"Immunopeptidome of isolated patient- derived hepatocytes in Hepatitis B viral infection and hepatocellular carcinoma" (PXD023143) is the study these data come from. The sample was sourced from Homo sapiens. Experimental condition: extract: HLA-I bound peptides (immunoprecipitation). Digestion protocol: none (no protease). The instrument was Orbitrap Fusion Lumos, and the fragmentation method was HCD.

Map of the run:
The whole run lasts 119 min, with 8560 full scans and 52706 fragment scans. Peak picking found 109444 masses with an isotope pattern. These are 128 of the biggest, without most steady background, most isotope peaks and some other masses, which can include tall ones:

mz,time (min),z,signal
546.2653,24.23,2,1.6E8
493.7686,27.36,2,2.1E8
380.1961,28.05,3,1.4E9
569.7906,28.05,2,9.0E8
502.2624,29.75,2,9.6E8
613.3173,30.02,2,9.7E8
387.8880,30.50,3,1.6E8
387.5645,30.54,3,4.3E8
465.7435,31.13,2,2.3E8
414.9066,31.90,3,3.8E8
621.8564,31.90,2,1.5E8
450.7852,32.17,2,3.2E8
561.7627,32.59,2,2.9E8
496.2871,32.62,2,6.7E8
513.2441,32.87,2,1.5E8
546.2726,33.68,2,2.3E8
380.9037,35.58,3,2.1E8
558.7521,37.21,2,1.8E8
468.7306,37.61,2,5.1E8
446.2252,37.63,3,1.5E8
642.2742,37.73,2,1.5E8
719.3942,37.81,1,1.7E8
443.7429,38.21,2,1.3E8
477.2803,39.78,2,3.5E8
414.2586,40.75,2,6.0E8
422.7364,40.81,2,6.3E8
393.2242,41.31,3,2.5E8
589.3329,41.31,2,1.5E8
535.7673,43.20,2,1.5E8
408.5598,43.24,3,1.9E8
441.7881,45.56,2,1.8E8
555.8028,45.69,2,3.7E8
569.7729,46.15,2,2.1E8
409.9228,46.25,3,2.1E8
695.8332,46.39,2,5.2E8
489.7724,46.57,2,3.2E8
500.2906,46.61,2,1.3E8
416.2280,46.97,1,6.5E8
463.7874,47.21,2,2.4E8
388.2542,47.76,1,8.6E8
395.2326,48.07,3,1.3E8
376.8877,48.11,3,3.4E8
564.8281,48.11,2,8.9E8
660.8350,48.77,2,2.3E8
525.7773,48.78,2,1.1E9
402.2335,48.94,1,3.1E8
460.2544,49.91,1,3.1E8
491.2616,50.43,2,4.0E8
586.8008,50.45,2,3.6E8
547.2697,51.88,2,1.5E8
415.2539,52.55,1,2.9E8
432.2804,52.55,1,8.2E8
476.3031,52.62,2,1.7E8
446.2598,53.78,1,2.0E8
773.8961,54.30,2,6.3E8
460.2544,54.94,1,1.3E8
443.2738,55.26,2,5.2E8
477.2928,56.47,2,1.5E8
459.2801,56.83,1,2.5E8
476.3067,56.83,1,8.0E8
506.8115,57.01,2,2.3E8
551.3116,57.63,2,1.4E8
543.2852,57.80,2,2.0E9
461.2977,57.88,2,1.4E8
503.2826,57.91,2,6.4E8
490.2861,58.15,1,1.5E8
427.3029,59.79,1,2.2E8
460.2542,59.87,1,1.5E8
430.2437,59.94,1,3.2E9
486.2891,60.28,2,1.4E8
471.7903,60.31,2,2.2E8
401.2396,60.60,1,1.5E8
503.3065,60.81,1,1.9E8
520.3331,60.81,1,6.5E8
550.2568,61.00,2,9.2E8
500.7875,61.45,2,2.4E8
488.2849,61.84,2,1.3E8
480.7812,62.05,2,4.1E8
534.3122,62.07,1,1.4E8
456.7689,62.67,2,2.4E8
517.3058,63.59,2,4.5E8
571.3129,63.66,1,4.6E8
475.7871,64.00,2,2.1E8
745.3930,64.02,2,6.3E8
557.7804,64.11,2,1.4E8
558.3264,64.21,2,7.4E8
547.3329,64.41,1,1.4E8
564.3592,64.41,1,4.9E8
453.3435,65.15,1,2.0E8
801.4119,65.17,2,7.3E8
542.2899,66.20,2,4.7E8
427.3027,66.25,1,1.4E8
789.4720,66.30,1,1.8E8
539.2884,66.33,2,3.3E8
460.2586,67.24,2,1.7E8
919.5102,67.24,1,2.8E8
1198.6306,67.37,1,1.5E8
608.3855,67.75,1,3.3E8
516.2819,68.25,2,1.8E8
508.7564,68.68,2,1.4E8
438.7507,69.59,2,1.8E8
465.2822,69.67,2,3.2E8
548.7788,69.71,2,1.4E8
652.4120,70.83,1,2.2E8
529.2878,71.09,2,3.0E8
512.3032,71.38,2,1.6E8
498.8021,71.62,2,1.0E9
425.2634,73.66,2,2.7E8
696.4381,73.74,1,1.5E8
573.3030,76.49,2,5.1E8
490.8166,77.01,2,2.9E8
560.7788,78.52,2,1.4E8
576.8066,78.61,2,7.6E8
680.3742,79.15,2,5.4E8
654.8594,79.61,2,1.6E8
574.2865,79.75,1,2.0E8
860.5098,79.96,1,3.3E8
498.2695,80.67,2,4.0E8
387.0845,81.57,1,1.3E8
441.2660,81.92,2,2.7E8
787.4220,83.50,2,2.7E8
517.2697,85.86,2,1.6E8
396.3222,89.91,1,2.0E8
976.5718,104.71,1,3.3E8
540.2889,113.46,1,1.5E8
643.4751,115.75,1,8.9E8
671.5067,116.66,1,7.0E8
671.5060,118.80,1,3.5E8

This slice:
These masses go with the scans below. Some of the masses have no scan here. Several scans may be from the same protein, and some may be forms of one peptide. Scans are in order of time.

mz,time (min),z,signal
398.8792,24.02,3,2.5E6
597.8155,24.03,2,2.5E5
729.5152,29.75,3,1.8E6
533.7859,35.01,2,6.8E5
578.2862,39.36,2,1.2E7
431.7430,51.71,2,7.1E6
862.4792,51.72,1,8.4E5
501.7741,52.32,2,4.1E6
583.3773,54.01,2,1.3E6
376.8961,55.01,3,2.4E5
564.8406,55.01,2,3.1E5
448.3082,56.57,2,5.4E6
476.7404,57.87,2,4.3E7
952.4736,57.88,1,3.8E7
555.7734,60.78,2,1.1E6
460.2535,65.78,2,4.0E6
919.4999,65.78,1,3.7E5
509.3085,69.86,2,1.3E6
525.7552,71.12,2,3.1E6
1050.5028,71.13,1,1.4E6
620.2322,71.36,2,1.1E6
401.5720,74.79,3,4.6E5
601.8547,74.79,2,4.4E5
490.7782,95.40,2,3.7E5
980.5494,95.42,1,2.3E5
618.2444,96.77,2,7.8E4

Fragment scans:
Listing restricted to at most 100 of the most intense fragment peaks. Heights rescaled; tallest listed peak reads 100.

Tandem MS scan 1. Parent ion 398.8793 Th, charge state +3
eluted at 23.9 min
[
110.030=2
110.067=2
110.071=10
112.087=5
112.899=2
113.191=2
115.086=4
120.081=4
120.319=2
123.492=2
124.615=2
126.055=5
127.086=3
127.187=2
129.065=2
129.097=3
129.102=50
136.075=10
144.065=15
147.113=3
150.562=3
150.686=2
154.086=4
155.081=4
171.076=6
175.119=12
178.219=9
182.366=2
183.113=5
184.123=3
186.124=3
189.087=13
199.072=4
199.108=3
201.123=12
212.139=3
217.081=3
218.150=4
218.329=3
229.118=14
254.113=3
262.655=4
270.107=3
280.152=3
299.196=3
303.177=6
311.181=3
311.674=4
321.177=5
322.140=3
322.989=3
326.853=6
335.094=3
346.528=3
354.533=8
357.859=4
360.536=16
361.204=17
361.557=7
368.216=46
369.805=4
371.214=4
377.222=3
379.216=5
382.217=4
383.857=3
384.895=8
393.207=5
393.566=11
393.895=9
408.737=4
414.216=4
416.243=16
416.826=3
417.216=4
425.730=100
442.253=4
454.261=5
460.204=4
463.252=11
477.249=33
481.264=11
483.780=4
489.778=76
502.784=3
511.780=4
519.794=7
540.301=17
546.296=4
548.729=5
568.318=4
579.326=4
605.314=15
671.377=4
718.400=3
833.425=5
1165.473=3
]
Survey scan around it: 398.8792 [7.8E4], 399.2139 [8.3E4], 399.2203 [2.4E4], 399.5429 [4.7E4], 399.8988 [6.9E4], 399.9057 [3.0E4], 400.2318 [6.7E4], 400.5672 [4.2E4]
What each peak is:
R-NH3 immonium: 112.087
Y immonium: 136.075
y1: 175.119
a2: 189.087
b2-H2O: 199.072
int. DI-CO: 201.123
b2: 217.081
int. DI: 229.118
y2: 303.177
y4^2+: 311.674
y7^3+: 326.853
y8^3+: 360.536
y5^2+: 368.216
parent-NH3^3+: 393.207
y6-NH3^2+: 417.216
y6^2+: 425.730
y3-NH3: 442.253
b4: 460.204
y7-NH3^2+: 481.264
y7^2+: 489.778
y8^2+: 540.301
y4-NH3: 605.314
y5-NH3: 718.400
y6-NH3: 833.425
Top hit: DTKDIYRQR
Match confidence: 99%

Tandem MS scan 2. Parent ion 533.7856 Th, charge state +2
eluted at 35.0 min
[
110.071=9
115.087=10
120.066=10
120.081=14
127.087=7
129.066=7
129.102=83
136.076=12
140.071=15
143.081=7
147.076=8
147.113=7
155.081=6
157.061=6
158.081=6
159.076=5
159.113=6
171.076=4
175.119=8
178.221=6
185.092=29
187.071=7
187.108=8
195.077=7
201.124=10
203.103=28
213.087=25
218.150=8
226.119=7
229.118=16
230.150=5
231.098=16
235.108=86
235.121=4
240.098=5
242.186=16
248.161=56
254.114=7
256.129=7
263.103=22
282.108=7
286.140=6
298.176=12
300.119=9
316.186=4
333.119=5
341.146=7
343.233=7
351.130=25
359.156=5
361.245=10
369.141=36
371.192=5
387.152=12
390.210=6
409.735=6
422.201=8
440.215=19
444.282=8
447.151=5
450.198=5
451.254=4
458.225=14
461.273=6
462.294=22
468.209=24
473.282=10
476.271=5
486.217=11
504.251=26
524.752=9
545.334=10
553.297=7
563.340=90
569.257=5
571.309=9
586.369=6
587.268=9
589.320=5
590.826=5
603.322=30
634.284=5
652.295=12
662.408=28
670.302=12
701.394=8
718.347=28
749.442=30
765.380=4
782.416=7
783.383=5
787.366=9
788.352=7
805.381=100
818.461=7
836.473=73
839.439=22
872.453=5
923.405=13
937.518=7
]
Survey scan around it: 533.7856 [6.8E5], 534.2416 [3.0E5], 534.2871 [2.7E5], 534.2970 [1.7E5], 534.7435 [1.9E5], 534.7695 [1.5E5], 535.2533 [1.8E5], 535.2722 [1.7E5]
What each peak is:
y1: 120.066
a2: 203.103
b2-H2O: 213.087
y2-H2O: 230.150
b2: 231.098
y2: 248.161
int. TTI-H2O: 298.176
b3-H2O: 300.119
int. TTI: 316.186
y3-H2O: 343.233
y3: 361.245
b4-H2O: 387.152
y8-H2O^2+: 409.735
y4-H2O: 444.282
y4: 462.294
b5-H2O: 486.217
y5-H2O: 545.334
y5: 563.340
b6-H2O: 587.268
y6: 662.408
y7: 749.442
y8-H2O: 818.461
y8: 836.473
y9: 937.518
Top hit: ETSSVTTIKT
Match confidence: 99%

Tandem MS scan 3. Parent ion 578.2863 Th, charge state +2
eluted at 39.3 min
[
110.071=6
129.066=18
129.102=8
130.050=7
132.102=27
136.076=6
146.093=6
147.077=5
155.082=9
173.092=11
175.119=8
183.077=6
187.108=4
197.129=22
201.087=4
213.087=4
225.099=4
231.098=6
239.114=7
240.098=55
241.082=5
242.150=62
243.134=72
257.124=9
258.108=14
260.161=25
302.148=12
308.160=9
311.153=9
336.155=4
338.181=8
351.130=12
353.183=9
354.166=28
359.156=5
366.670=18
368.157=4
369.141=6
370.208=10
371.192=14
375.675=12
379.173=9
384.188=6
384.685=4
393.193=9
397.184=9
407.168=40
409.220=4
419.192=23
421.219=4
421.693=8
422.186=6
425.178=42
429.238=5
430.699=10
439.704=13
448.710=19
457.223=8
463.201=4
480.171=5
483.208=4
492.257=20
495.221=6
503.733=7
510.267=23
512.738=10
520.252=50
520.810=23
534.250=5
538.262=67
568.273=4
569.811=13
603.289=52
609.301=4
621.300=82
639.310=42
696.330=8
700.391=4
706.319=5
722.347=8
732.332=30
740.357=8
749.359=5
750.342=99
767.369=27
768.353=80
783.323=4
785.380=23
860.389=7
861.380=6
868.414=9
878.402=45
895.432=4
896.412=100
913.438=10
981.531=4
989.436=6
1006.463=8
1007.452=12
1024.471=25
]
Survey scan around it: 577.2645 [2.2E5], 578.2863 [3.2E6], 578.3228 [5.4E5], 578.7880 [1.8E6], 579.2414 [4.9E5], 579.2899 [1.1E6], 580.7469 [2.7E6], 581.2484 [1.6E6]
What each peak is:
H immonium: 110.071
y1: 132.102
a2: 173.092
b2-H2O: 183.077
b2: 201.087
int. TE-H2O: 213.087
int. SH: 225.099
int. TE: 231.098
int. EQ-H2O: 240.098
y2-H2O: 242.150
y2-NH3: 243.134
int. QQ: 257.124
int. EQ: 258.108
y2: 260.161
b6-H2O^2+: 311.153
int. SHI: 338.181
int. TEQ: 359.156
y3-H2O: 370.208
y3-NH3: 371.192
b7-H2O^2+: 375.675
b7^2+: 384.685
a4: 397.184
b4-H2O: 407.168
int. ASHI: 409.220
b4: 425.178
b8-H2O^2+: 439.704
b8^2+: 448.710
b9-H2O^2+: 503.733
a5: 510.267
b9^2+: 512.738
b5-H2O: 520.252
b5: 538.262
b6-H2O: 621.300
b6: 639.310
a7: 740.357
b7-H2O: 750.342
b7: 768.353
a8: 868.414
b8-H2O: 878.402
b8: 896.412
b9-H2O: 1006.463
b9-NH3: 1007.452
b9: 1024.471
Top hit: EASHITEQQL
Match confidence: 99%

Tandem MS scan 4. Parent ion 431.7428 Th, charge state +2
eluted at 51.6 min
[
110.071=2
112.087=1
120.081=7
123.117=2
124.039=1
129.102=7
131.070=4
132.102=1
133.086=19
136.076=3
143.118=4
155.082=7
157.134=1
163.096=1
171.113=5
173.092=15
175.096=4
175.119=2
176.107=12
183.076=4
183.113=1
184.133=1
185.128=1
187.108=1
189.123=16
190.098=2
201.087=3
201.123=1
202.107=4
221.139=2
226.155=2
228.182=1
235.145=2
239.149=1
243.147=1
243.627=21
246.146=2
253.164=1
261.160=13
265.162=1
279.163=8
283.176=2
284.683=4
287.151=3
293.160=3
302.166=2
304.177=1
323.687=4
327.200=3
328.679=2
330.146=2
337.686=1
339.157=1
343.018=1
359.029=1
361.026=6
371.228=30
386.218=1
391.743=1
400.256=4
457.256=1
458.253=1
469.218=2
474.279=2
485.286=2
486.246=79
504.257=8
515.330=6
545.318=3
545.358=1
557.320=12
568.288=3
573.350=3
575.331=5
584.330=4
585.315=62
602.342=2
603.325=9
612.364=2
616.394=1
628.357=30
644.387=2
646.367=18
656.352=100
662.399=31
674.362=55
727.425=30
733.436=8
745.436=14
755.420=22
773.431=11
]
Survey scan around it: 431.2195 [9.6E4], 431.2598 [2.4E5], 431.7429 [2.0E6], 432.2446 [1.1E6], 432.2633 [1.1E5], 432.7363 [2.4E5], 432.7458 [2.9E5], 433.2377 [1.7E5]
What each peak is:
R-NH3 immonium: 112.087
F immonium: 120.081
y2-H2O: 171.113
a2: 173.092
b2-H2O: 183.076
y2: 189.123
b2: 201.087
b4-H2O^2+: 243.627
b5-H2O^2+: 293.160
b5^2+: 302.166
int. FR: 304.177
b6-H2O^2+: 328.679
b3-H2O: 330.146
b6^2+: 337.686
int. AFRV: 474.279
b4-H2O: 486.246
b4: 504.257
y5: 515.330
a5: 575.331
b5-H2O: 585.315
b5: 603.325
a6: 646.367
b6-H2O: 656.352
y6: 662.399
b6: 674.362
y7: 733.436
a7: 745.436
b7-H2O: 755.420
b7: 773.431
Top hit: EAFRVAVA
Match confidence: 99%

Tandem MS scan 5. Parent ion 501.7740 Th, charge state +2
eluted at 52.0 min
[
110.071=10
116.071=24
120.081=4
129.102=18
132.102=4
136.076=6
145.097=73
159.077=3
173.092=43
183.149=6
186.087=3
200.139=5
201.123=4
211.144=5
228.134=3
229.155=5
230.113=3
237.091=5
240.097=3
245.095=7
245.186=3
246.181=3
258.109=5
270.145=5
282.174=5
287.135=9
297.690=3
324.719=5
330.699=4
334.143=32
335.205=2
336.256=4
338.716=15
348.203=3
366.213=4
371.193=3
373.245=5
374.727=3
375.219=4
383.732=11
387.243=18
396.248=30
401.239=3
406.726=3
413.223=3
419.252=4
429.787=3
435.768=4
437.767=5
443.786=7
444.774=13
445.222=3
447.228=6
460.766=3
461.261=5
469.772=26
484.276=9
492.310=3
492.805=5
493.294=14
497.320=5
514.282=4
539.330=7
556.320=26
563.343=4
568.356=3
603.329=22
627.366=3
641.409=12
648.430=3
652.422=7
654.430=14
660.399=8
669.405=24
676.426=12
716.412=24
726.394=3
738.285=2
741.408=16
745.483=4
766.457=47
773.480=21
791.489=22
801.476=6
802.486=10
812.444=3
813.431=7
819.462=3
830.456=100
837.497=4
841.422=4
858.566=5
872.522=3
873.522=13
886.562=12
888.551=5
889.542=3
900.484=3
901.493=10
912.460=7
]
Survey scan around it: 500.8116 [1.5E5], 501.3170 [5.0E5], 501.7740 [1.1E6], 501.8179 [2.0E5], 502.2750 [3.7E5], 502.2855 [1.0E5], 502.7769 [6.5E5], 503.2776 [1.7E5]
What each peak is:
a2: 145.097
b2: 173.092
int. LP-CO: 183.149
int. AN: 186.087
int. NL-CO: 200.139
int. LP: 211.144
int. NL: 228.134
y2: 237.091
int. PM[Oxidation]: 245.095
y3-CH4SO: 270.145
b3: 287.135
y3: 334.143
b6^2+: 335.205
b7-H2O^2+: 374.727
b7-NH3^2+: 375.219
b7^2+: 383.732
y4: 447.228
parent-CH4SO^2+: 469.772
int. NLRL: 497.320
int. RLPM[Oxidation]: 514.282
y5-CH4SO: 539.330
b5: 556.320
y5: 603.329
a6: 641.409
b6: 669.405
y6: 716.412
b7: 766.457
y7-NH3: 813.431
y7: 830.456
y8-CH4SO: 837.497
y8: 901.493
Top hit: TANLRLPM[Oxidation]A
Match confidence: 99%

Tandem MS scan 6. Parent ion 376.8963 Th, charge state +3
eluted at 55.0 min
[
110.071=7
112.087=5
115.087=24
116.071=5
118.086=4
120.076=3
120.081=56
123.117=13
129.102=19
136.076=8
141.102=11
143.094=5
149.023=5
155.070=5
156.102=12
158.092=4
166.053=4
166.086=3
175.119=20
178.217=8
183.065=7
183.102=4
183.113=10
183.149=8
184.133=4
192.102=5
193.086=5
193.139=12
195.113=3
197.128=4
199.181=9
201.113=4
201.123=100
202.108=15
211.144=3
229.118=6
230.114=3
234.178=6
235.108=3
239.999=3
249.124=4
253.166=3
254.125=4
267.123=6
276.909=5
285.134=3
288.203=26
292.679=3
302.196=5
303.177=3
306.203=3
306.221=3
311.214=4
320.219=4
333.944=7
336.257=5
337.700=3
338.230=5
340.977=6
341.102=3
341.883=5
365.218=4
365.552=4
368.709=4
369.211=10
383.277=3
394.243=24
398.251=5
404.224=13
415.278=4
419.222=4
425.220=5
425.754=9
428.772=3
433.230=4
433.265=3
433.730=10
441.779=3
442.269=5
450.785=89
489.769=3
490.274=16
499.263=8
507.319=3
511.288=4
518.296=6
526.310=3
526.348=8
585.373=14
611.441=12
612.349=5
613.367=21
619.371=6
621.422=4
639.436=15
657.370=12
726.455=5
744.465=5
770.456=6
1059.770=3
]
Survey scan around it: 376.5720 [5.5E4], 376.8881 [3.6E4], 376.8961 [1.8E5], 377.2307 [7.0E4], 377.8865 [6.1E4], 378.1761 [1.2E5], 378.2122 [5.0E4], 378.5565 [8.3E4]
What each peak is:
R-NH3 immonium: 112.087
y1-NH3: 158.092
y1: 175.119
a2: 201.123
b2: 229.118
y2: 288.203
y5^2+: 337.700
int. LIR: 383.277
y6^2+: 394.243
y7-H2O^2+: 441.779
y7-NH3^2+: 442.269
y7^2+: 450.785
y4: 518.296
y5-NH3: 657.370
y6-NH3: 770.456
Top hit: DILIRTELR
Match confidence: 99%

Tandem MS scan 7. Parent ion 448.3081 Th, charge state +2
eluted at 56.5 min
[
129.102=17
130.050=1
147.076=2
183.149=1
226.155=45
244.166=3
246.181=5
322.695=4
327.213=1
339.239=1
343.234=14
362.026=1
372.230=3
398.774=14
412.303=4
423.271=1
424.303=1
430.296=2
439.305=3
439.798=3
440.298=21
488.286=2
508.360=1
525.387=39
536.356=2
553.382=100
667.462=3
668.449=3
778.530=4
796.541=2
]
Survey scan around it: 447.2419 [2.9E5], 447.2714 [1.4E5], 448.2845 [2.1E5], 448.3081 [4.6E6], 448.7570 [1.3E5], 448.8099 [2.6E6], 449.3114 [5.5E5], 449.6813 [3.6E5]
What each peak is:
int. PK: 226.155
y2: 246.181
b3: 327.213
int. LPK: 339.239
y3: 343.234
a4: 412.303
b4-NH3: 423.271
parent-H2O^2+: 439.305
parent-NH3^2+: 439.798
b4: 440.298
a5: 525.387
b5-NH3: 536.356
b5: 553.382
b7: 778.530
Top hit: RGLLLPKV
Match confidence: 80%
Other possibilities: GLRLLPKV, probability 10%; LGRLLPKV, probability 5%
The evidence is split between these peptides.

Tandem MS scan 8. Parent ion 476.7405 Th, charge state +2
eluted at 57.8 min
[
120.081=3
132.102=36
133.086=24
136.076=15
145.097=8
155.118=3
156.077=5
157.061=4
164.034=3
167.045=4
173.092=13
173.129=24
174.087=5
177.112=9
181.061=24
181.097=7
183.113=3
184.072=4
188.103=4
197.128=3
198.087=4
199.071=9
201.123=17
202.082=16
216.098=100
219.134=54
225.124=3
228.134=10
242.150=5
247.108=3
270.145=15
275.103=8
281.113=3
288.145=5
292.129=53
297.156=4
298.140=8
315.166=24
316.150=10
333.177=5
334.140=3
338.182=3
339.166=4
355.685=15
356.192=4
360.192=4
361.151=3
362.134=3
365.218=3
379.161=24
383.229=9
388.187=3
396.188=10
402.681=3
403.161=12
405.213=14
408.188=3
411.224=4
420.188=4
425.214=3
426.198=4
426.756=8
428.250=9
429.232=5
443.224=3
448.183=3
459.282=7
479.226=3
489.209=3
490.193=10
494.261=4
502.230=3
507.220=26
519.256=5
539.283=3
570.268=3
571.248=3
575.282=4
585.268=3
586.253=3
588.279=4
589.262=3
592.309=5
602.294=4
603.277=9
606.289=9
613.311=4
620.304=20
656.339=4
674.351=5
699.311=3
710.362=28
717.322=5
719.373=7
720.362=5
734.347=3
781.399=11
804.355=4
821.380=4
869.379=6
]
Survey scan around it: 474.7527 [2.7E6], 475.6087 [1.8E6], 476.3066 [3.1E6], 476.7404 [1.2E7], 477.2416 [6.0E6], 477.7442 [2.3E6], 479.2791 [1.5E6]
What each peak is:
y1: 132.102
Y immonium: 136.076
int. NS-CO: 174.087
int. NS-H2O: 184.072
a2: 188.103
b2-H2O: 198.087
b2-NH3: 199.071
y2-H2O: 201.123
int. NS: 202.082
b2: 216.098
y2: 219.134
int. LN: 228.134
int. QL: 242.150
int. QY: 292.129
y3-H2O: 315.166
y3-NH3: 316.150
y3: 333.177
int. QLN: 356.192
b3-H2O: 361.151
b3-NH3: 362.134
b3: 379.161
int. YQL: 405.213
int. QYQ: 420.188
y4-H2O: 428.250
y4-NH3: 429.232
int. QLNS: 443.224
a4: 479.226
b4-H2O: 489.209
b4-NH3: 490.193
b4: 507.220
int. YQLN: 519.256
a5: 592.309
b5-H2O: 602.294
b5-NH3: 603.277
b5: 620.304
b6-NH3: 717.322
y6-H2O: 719.373
y6-NH3: 720.362
b6: 734.347
b7-NH3: 804.355
b7: 821.380
Top hit: SQYQLNSI
Match confidence: 99%

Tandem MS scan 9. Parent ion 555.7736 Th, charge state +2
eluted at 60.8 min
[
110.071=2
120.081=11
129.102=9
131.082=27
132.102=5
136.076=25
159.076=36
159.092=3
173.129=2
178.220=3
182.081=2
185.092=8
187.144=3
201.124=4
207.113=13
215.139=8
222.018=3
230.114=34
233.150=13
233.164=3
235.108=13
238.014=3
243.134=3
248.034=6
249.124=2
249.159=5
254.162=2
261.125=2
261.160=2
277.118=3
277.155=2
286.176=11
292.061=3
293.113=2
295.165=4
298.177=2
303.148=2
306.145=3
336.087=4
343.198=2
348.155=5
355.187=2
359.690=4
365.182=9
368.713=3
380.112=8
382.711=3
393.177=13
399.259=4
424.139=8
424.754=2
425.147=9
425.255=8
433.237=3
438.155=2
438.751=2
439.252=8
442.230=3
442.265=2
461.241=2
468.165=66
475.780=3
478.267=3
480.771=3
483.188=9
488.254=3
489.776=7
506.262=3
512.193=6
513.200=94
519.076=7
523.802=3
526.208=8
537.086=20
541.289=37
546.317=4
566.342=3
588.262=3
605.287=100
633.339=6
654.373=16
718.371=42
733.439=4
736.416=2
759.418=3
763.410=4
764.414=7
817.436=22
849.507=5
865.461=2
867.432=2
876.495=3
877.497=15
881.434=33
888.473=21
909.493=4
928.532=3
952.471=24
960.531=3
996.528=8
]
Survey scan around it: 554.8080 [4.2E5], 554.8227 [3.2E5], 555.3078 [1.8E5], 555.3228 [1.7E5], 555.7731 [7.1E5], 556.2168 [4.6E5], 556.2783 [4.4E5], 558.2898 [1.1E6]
What each peak is:
a2: 131.082
Y immonium: 136.076
b2: 159.076
W immonium: 159.092
b3: 230.114
y4^2+: 303.148
int. AAY: 306.145
y5^2+: 359.690
a4: 365.182
b4: 393.177
a5: 478.267
b5-H2O: 488.254
b5: 506.262
y4-CH4SO: 541.289
y4-NH3: 588.262
y4: 605.287
y5-CH4SO: 654.373
y5: 718.371
b7: 759.418
y6-CH4SO: 817.436
y6: 881.434
y7-CH4SO: 888.473
y7: 952.471
Top hit: SAAYLPRM[Oxidation]W
Match confidence: 99%

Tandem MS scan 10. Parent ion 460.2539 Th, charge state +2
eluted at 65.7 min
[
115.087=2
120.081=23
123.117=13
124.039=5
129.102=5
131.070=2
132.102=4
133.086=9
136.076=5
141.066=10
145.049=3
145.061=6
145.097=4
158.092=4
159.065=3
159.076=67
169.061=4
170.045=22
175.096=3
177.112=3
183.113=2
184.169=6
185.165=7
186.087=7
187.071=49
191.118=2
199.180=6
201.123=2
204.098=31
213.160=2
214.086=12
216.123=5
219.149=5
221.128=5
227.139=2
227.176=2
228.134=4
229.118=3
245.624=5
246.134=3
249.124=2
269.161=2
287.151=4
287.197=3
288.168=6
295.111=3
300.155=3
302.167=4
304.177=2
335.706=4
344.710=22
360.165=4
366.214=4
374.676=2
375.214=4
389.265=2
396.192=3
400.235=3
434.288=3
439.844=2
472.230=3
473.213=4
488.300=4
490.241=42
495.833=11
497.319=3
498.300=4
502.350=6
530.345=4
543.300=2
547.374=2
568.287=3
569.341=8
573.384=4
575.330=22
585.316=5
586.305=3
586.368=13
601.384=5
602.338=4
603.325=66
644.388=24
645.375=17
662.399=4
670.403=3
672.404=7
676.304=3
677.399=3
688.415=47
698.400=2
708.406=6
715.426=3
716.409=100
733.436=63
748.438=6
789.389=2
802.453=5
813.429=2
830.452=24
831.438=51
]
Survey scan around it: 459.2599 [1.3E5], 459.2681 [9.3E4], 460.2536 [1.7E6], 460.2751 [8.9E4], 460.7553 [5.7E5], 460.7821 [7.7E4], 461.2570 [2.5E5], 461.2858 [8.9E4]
What each peak is:
F immonium: 120.081
a2: 159.076
b2-H2O: 169.061
y2-H2O: 186.087
b2: 187.071
int. LI-CO: 199.180
y2: 204.098
int. LI: 227.176
int. IN: 228.134
b4^2+: 245.624
y3-NH3: 300.155
b5^2+: 302.167
int. FR: 304.177
int. AFR: 375.214
b4-H2O: 472.230
b4-NH3: 473.213
int. AFRL: 488.300
b4: 490.241
int. RLIN: 497.319
int. FRLI: 530.345
y5-NH3: 569.341
a5: 575.330
b5-H2O: 585.316
y5: 586.368
b5: 603.325
a6: 688.415
b6-H2O: 698.400
b6: 716.409
y6: 733.436
a7: 802.453
b7-NH3: 813.429
b7: 830.452
Top hit: DAFRLINA
Match confidence: 99%

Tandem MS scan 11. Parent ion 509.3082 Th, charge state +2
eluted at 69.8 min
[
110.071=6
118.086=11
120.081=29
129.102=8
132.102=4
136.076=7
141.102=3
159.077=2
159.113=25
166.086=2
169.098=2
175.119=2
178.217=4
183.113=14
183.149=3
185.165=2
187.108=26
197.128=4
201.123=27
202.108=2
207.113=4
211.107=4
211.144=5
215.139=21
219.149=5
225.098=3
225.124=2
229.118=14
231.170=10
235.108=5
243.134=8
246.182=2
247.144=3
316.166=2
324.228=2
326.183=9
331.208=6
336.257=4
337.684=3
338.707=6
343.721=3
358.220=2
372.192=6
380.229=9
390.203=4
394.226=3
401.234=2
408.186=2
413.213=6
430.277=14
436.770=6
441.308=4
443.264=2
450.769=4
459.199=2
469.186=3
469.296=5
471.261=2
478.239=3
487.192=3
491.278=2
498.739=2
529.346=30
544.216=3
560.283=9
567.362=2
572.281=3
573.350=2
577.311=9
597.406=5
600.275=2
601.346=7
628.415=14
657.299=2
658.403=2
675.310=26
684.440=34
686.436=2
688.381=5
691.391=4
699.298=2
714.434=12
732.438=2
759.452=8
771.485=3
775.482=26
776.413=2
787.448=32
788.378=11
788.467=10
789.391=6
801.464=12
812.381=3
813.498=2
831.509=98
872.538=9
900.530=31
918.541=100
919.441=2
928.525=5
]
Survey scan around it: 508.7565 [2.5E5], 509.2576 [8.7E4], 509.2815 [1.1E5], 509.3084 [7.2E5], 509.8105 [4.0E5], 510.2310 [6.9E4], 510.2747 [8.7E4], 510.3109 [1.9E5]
What each peak is:
y1: 118.086
F immonium: 120.081
a2: 159.113
b2-H2O: 169.098
int. PL-CO: 183.149
b2: 187.108
int. SF-CO: 207.113
int. PL: 211.144
y2: 231.170
int. SF: 235.108
b3-H2O: 316.166
int. PLL: 324.228
b6^2+: 337.684
b7^2+: 394.226
y4: 441.308
b8^2+: 450.769
int. SFSR: 478.239
b5-NH3: 560.283
b5: 577.311
y5: 597.406
y6: 684.440
a7: 759.452
b7: 787.448
y7-H2O: 813.498
y7: 831.509
a8: 872.538
b8: 900.530
y8: 918.541
Top hit: VSFSRPLLV
Match confidence: 99%

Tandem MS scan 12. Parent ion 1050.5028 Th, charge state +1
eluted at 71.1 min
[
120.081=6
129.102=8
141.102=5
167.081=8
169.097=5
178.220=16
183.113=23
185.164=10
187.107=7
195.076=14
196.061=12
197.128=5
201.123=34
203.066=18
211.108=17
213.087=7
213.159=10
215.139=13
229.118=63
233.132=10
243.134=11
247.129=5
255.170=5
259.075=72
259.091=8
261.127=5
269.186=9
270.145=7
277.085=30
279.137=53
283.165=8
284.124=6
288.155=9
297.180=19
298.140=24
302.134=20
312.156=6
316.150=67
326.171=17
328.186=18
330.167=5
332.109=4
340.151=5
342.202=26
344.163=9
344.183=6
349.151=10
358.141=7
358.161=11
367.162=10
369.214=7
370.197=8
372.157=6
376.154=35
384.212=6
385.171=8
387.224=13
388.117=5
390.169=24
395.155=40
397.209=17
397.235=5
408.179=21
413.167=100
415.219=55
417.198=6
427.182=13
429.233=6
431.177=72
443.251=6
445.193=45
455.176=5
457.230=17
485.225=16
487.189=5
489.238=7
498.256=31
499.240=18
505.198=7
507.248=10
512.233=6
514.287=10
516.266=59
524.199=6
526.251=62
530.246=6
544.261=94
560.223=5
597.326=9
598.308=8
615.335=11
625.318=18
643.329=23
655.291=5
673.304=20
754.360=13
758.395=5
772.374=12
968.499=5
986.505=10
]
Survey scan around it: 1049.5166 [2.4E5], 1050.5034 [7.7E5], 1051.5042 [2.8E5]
What each peak is:
a2: 201.123
y2-CH4SO: 215.139
b2: 229.118
y2-H2O: 261.127
y2: 279.137
int. VSD-H2O: 284.124
a3: 288.155
int. VSD: 302.134
b3: 316.150
int. DLV: 328.186
int. LVE: 342.202
y3-CH4SO: 344.183
int. VEM[Oxidation]-H2O: 358.141
int. VEM[Oxidation]: 376.154
y3-H2O: 390.169
y3: 408.179
b4-H2O: 413.167
int. VSDL: 415.219
b4: 431.177
y4-CH4SO: 443.251
int. DLVE: 457.230
y4-H2O: 489.238
y4: 507.248
a5: 516.266
b5-H2O: 526.251
b5: 544.261
a6: 615.335
b6-H2O: 625.318
b6: 643.329
b7-H2O: 754.360
y7-CH4SO: 758.395
b7: 772.374
parent-CH4SO: 986.505
Top hit: EVSDLVEM[Oxidation]I
Match confidence: 98%

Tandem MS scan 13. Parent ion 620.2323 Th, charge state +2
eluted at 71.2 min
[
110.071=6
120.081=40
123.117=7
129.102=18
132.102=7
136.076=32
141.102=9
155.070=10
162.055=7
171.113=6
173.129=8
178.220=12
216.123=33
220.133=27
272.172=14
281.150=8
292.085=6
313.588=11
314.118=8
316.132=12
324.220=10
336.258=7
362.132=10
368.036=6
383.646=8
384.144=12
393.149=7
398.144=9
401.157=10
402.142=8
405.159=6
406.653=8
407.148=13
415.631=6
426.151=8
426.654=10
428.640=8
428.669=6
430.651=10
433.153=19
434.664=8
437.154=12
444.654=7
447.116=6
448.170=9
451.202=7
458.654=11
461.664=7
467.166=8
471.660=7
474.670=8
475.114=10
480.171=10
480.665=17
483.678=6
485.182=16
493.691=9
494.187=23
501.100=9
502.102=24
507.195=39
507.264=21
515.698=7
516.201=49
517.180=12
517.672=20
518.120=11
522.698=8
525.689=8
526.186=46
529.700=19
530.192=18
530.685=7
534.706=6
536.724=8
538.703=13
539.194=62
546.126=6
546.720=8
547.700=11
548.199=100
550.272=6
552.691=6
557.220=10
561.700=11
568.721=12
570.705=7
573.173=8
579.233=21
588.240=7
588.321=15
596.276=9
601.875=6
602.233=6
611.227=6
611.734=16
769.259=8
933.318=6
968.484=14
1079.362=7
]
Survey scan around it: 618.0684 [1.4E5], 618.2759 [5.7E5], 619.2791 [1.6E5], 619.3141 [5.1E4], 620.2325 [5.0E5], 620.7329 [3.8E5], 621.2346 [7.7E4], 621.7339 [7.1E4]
What each peak is: nothing assigned
Top hit: no confident match

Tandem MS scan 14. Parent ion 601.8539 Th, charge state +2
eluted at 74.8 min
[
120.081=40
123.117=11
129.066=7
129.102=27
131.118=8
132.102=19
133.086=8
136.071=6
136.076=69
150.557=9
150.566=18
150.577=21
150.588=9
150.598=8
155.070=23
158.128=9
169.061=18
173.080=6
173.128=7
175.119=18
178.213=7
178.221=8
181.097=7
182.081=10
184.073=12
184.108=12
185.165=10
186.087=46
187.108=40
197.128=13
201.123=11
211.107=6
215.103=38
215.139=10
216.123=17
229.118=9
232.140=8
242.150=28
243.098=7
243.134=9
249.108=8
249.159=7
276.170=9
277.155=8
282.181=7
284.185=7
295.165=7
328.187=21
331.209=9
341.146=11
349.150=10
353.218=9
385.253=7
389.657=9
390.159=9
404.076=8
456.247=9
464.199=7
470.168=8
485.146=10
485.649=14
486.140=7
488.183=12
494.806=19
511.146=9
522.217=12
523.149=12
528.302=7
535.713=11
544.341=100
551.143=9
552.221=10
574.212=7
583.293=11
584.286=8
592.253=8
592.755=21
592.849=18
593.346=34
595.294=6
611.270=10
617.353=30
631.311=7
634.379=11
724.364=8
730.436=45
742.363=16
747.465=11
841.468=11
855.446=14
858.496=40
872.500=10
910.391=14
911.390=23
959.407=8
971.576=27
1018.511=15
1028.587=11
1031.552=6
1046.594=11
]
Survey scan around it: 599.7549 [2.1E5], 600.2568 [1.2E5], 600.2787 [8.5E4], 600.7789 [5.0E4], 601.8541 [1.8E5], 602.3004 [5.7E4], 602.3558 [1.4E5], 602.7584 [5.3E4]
What each peak is:
F immonium: 120.081
y1: 175.119
a2: 187.108
b2: 215.103
y2: 232.140
b3: 328.187
y3: 331.209
b4: 456.247
y8^2+: 494.806
y9^2+: 544.341
parent-H2O^2+: 592.849
parent-NH3^2+: 593.346
y5-NH3: 617.353
y5: 634.379
y6-NH3: 730.436
y6: 747.465
y7-NH3: 858.496
b7: 872.500
b8: 971.576
b9: 1028.587
Top hit: DVLQIFRVGR
Match confidence: 99%

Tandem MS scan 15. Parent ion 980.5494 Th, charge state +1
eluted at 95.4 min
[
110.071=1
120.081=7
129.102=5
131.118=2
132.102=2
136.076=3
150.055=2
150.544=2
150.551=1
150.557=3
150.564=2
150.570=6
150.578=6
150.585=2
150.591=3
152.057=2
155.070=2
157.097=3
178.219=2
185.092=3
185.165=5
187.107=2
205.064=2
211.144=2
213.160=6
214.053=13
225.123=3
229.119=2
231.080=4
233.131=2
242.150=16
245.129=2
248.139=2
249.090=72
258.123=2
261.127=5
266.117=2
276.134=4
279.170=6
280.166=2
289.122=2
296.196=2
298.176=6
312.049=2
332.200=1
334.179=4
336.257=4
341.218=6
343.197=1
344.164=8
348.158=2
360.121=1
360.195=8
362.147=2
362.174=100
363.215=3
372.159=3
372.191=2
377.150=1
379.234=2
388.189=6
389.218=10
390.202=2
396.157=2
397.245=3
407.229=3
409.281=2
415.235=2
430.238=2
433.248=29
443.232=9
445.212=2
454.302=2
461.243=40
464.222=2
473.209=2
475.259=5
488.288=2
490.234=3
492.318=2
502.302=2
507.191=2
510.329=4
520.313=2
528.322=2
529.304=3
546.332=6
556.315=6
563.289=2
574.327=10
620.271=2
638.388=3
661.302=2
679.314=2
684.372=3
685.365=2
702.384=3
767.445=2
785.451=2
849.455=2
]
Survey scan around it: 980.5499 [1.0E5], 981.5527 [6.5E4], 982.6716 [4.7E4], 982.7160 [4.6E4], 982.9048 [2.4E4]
What each peak is:
F immonium: 120.081
y1: 132.102
b2-CH4SO: 185.092
int. LV-CO: 185.165
int. LV: 213.160
int. M[Oxidation]L-CO: 233.131
int. LQ: 242.150
int. QF-CO: 248.139
b2: 249.090
int. M[Oxidation]L: 261.127
int. QF: 276.134
y2: 279.170
b3-CH4SO: 298.176
a3: 334.179
int. VLQ: 341.218
int. M[Oxidation]LV: 360.195
b3: 362.174
y3-H2O: 389.218
b4-CH4SO: 397.245
y3: 407.229
a4: 433.248
b4-H2O: 443.232
int. LVLQ: 454.302
b4: 461.243
int. VLQF: 488.288
y4-H2O: 502.302
b5-CH4SO: 510.329
y4: 520.313
a5: 546.332
b5-H2O: 556.315
b5: 574.327
b6-CH4SO: 638.388
b6-H2O: 684.372
b6-NH3: 685.365
b6: 702.384
b7-CH4SO: 785.451
b7: 849.455
Top hit: TM[Oxidation]LVLQFI
Match confidence: 99%

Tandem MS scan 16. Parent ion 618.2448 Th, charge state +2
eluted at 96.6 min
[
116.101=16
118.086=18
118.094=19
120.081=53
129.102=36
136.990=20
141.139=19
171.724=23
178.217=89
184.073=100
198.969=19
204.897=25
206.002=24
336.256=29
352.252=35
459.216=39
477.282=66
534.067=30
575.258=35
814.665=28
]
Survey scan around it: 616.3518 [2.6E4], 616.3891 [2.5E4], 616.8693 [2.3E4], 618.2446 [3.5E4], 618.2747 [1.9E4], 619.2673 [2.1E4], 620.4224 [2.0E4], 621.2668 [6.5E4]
What each peak is: nothing assigned
Top hit: none found

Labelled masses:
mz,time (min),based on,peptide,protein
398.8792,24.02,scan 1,DTKDIYRQR,HYAL1
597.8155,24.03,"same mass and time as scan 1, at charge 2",DTKDIYRQR,HYAL1
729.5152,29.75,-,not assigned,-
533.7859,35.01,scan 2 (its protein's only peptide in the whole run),ETSSVTTIKT,MYRIP (rests on one peptide)
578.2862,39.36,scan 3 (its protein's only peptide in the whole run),EASHITEQQL,CEP250 (rests on one peptide)
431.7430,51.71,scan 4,EAFRVAVA,HYAL1
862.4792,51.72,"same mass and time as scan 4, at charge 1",EAFRVAVA,HYAL1
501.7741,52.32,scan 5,TANLRLPM[Oxidation]A,PARP4
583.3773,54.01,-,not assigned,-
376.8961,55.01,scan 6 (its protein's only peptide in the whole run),DILIRTELR,ITPR3 (rests on one peptide)
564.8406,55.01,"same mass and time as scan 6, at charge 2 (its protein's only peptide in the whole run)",DILIRTELR,ITPR3 (rests on one peptide)
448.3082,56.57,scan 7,RGLLLPKV (uncertain),"PARP4, if the peptide is right"
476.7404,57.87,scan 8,SQYQLNSI,PARP4
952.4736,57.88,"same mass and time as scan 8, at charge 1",SQYQLNSI,PARP4
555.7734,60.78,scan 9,SAAYLPRM[Oxidation]W,PARP4
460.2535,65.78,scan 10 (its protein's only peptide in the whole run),DAFRLINA,PSMD14 (rests on one peptide)
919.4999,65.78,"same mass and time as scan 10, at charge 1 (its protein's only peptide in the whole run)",DAFRLINA,PSMD14 (rests on one peptide)
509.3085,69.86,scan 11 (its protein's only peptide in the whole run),VSFSRPLLV,RABGGTA (rests on one peptide)
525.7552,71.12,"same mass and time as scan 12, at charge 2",EVSDLVEM[Oxidation]I,PARP4
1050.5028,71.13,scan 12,EVSDLVEM[Oxidation]I,PARP4
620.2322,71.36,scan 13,not assigned,-
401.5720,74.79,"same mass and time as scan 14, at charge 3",DVLQIFRVGR,PARP4
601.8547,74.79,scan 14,DVLQIFRVGR,PARP4
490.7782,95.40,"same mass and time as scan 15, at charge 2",TM[Oxidation]LVLQFI,PARP4
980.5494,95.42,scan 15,TM[Oxidation]LVLQFI,PARP4
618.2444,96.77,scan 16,not assigned,-

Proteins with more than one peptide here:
- Scans 1 and 4: 2 peptides of Hyaluronidase-1 (HYAL1, Q12794). These scans cover residues 142-150 and 268-275 of its 435 residues.
- Scans 5, 8, 9, 12, 14 and 15: 6 peptides of Protein mono-ADP-ribosyltransferase PARP4 (PARP4, Q9UKK3). These scans cover residues 57-64, 262-270, 410-419, 836-844, 1472-1480 and 1629-1636 of its 1724 residues. Scan 7 may belong here too.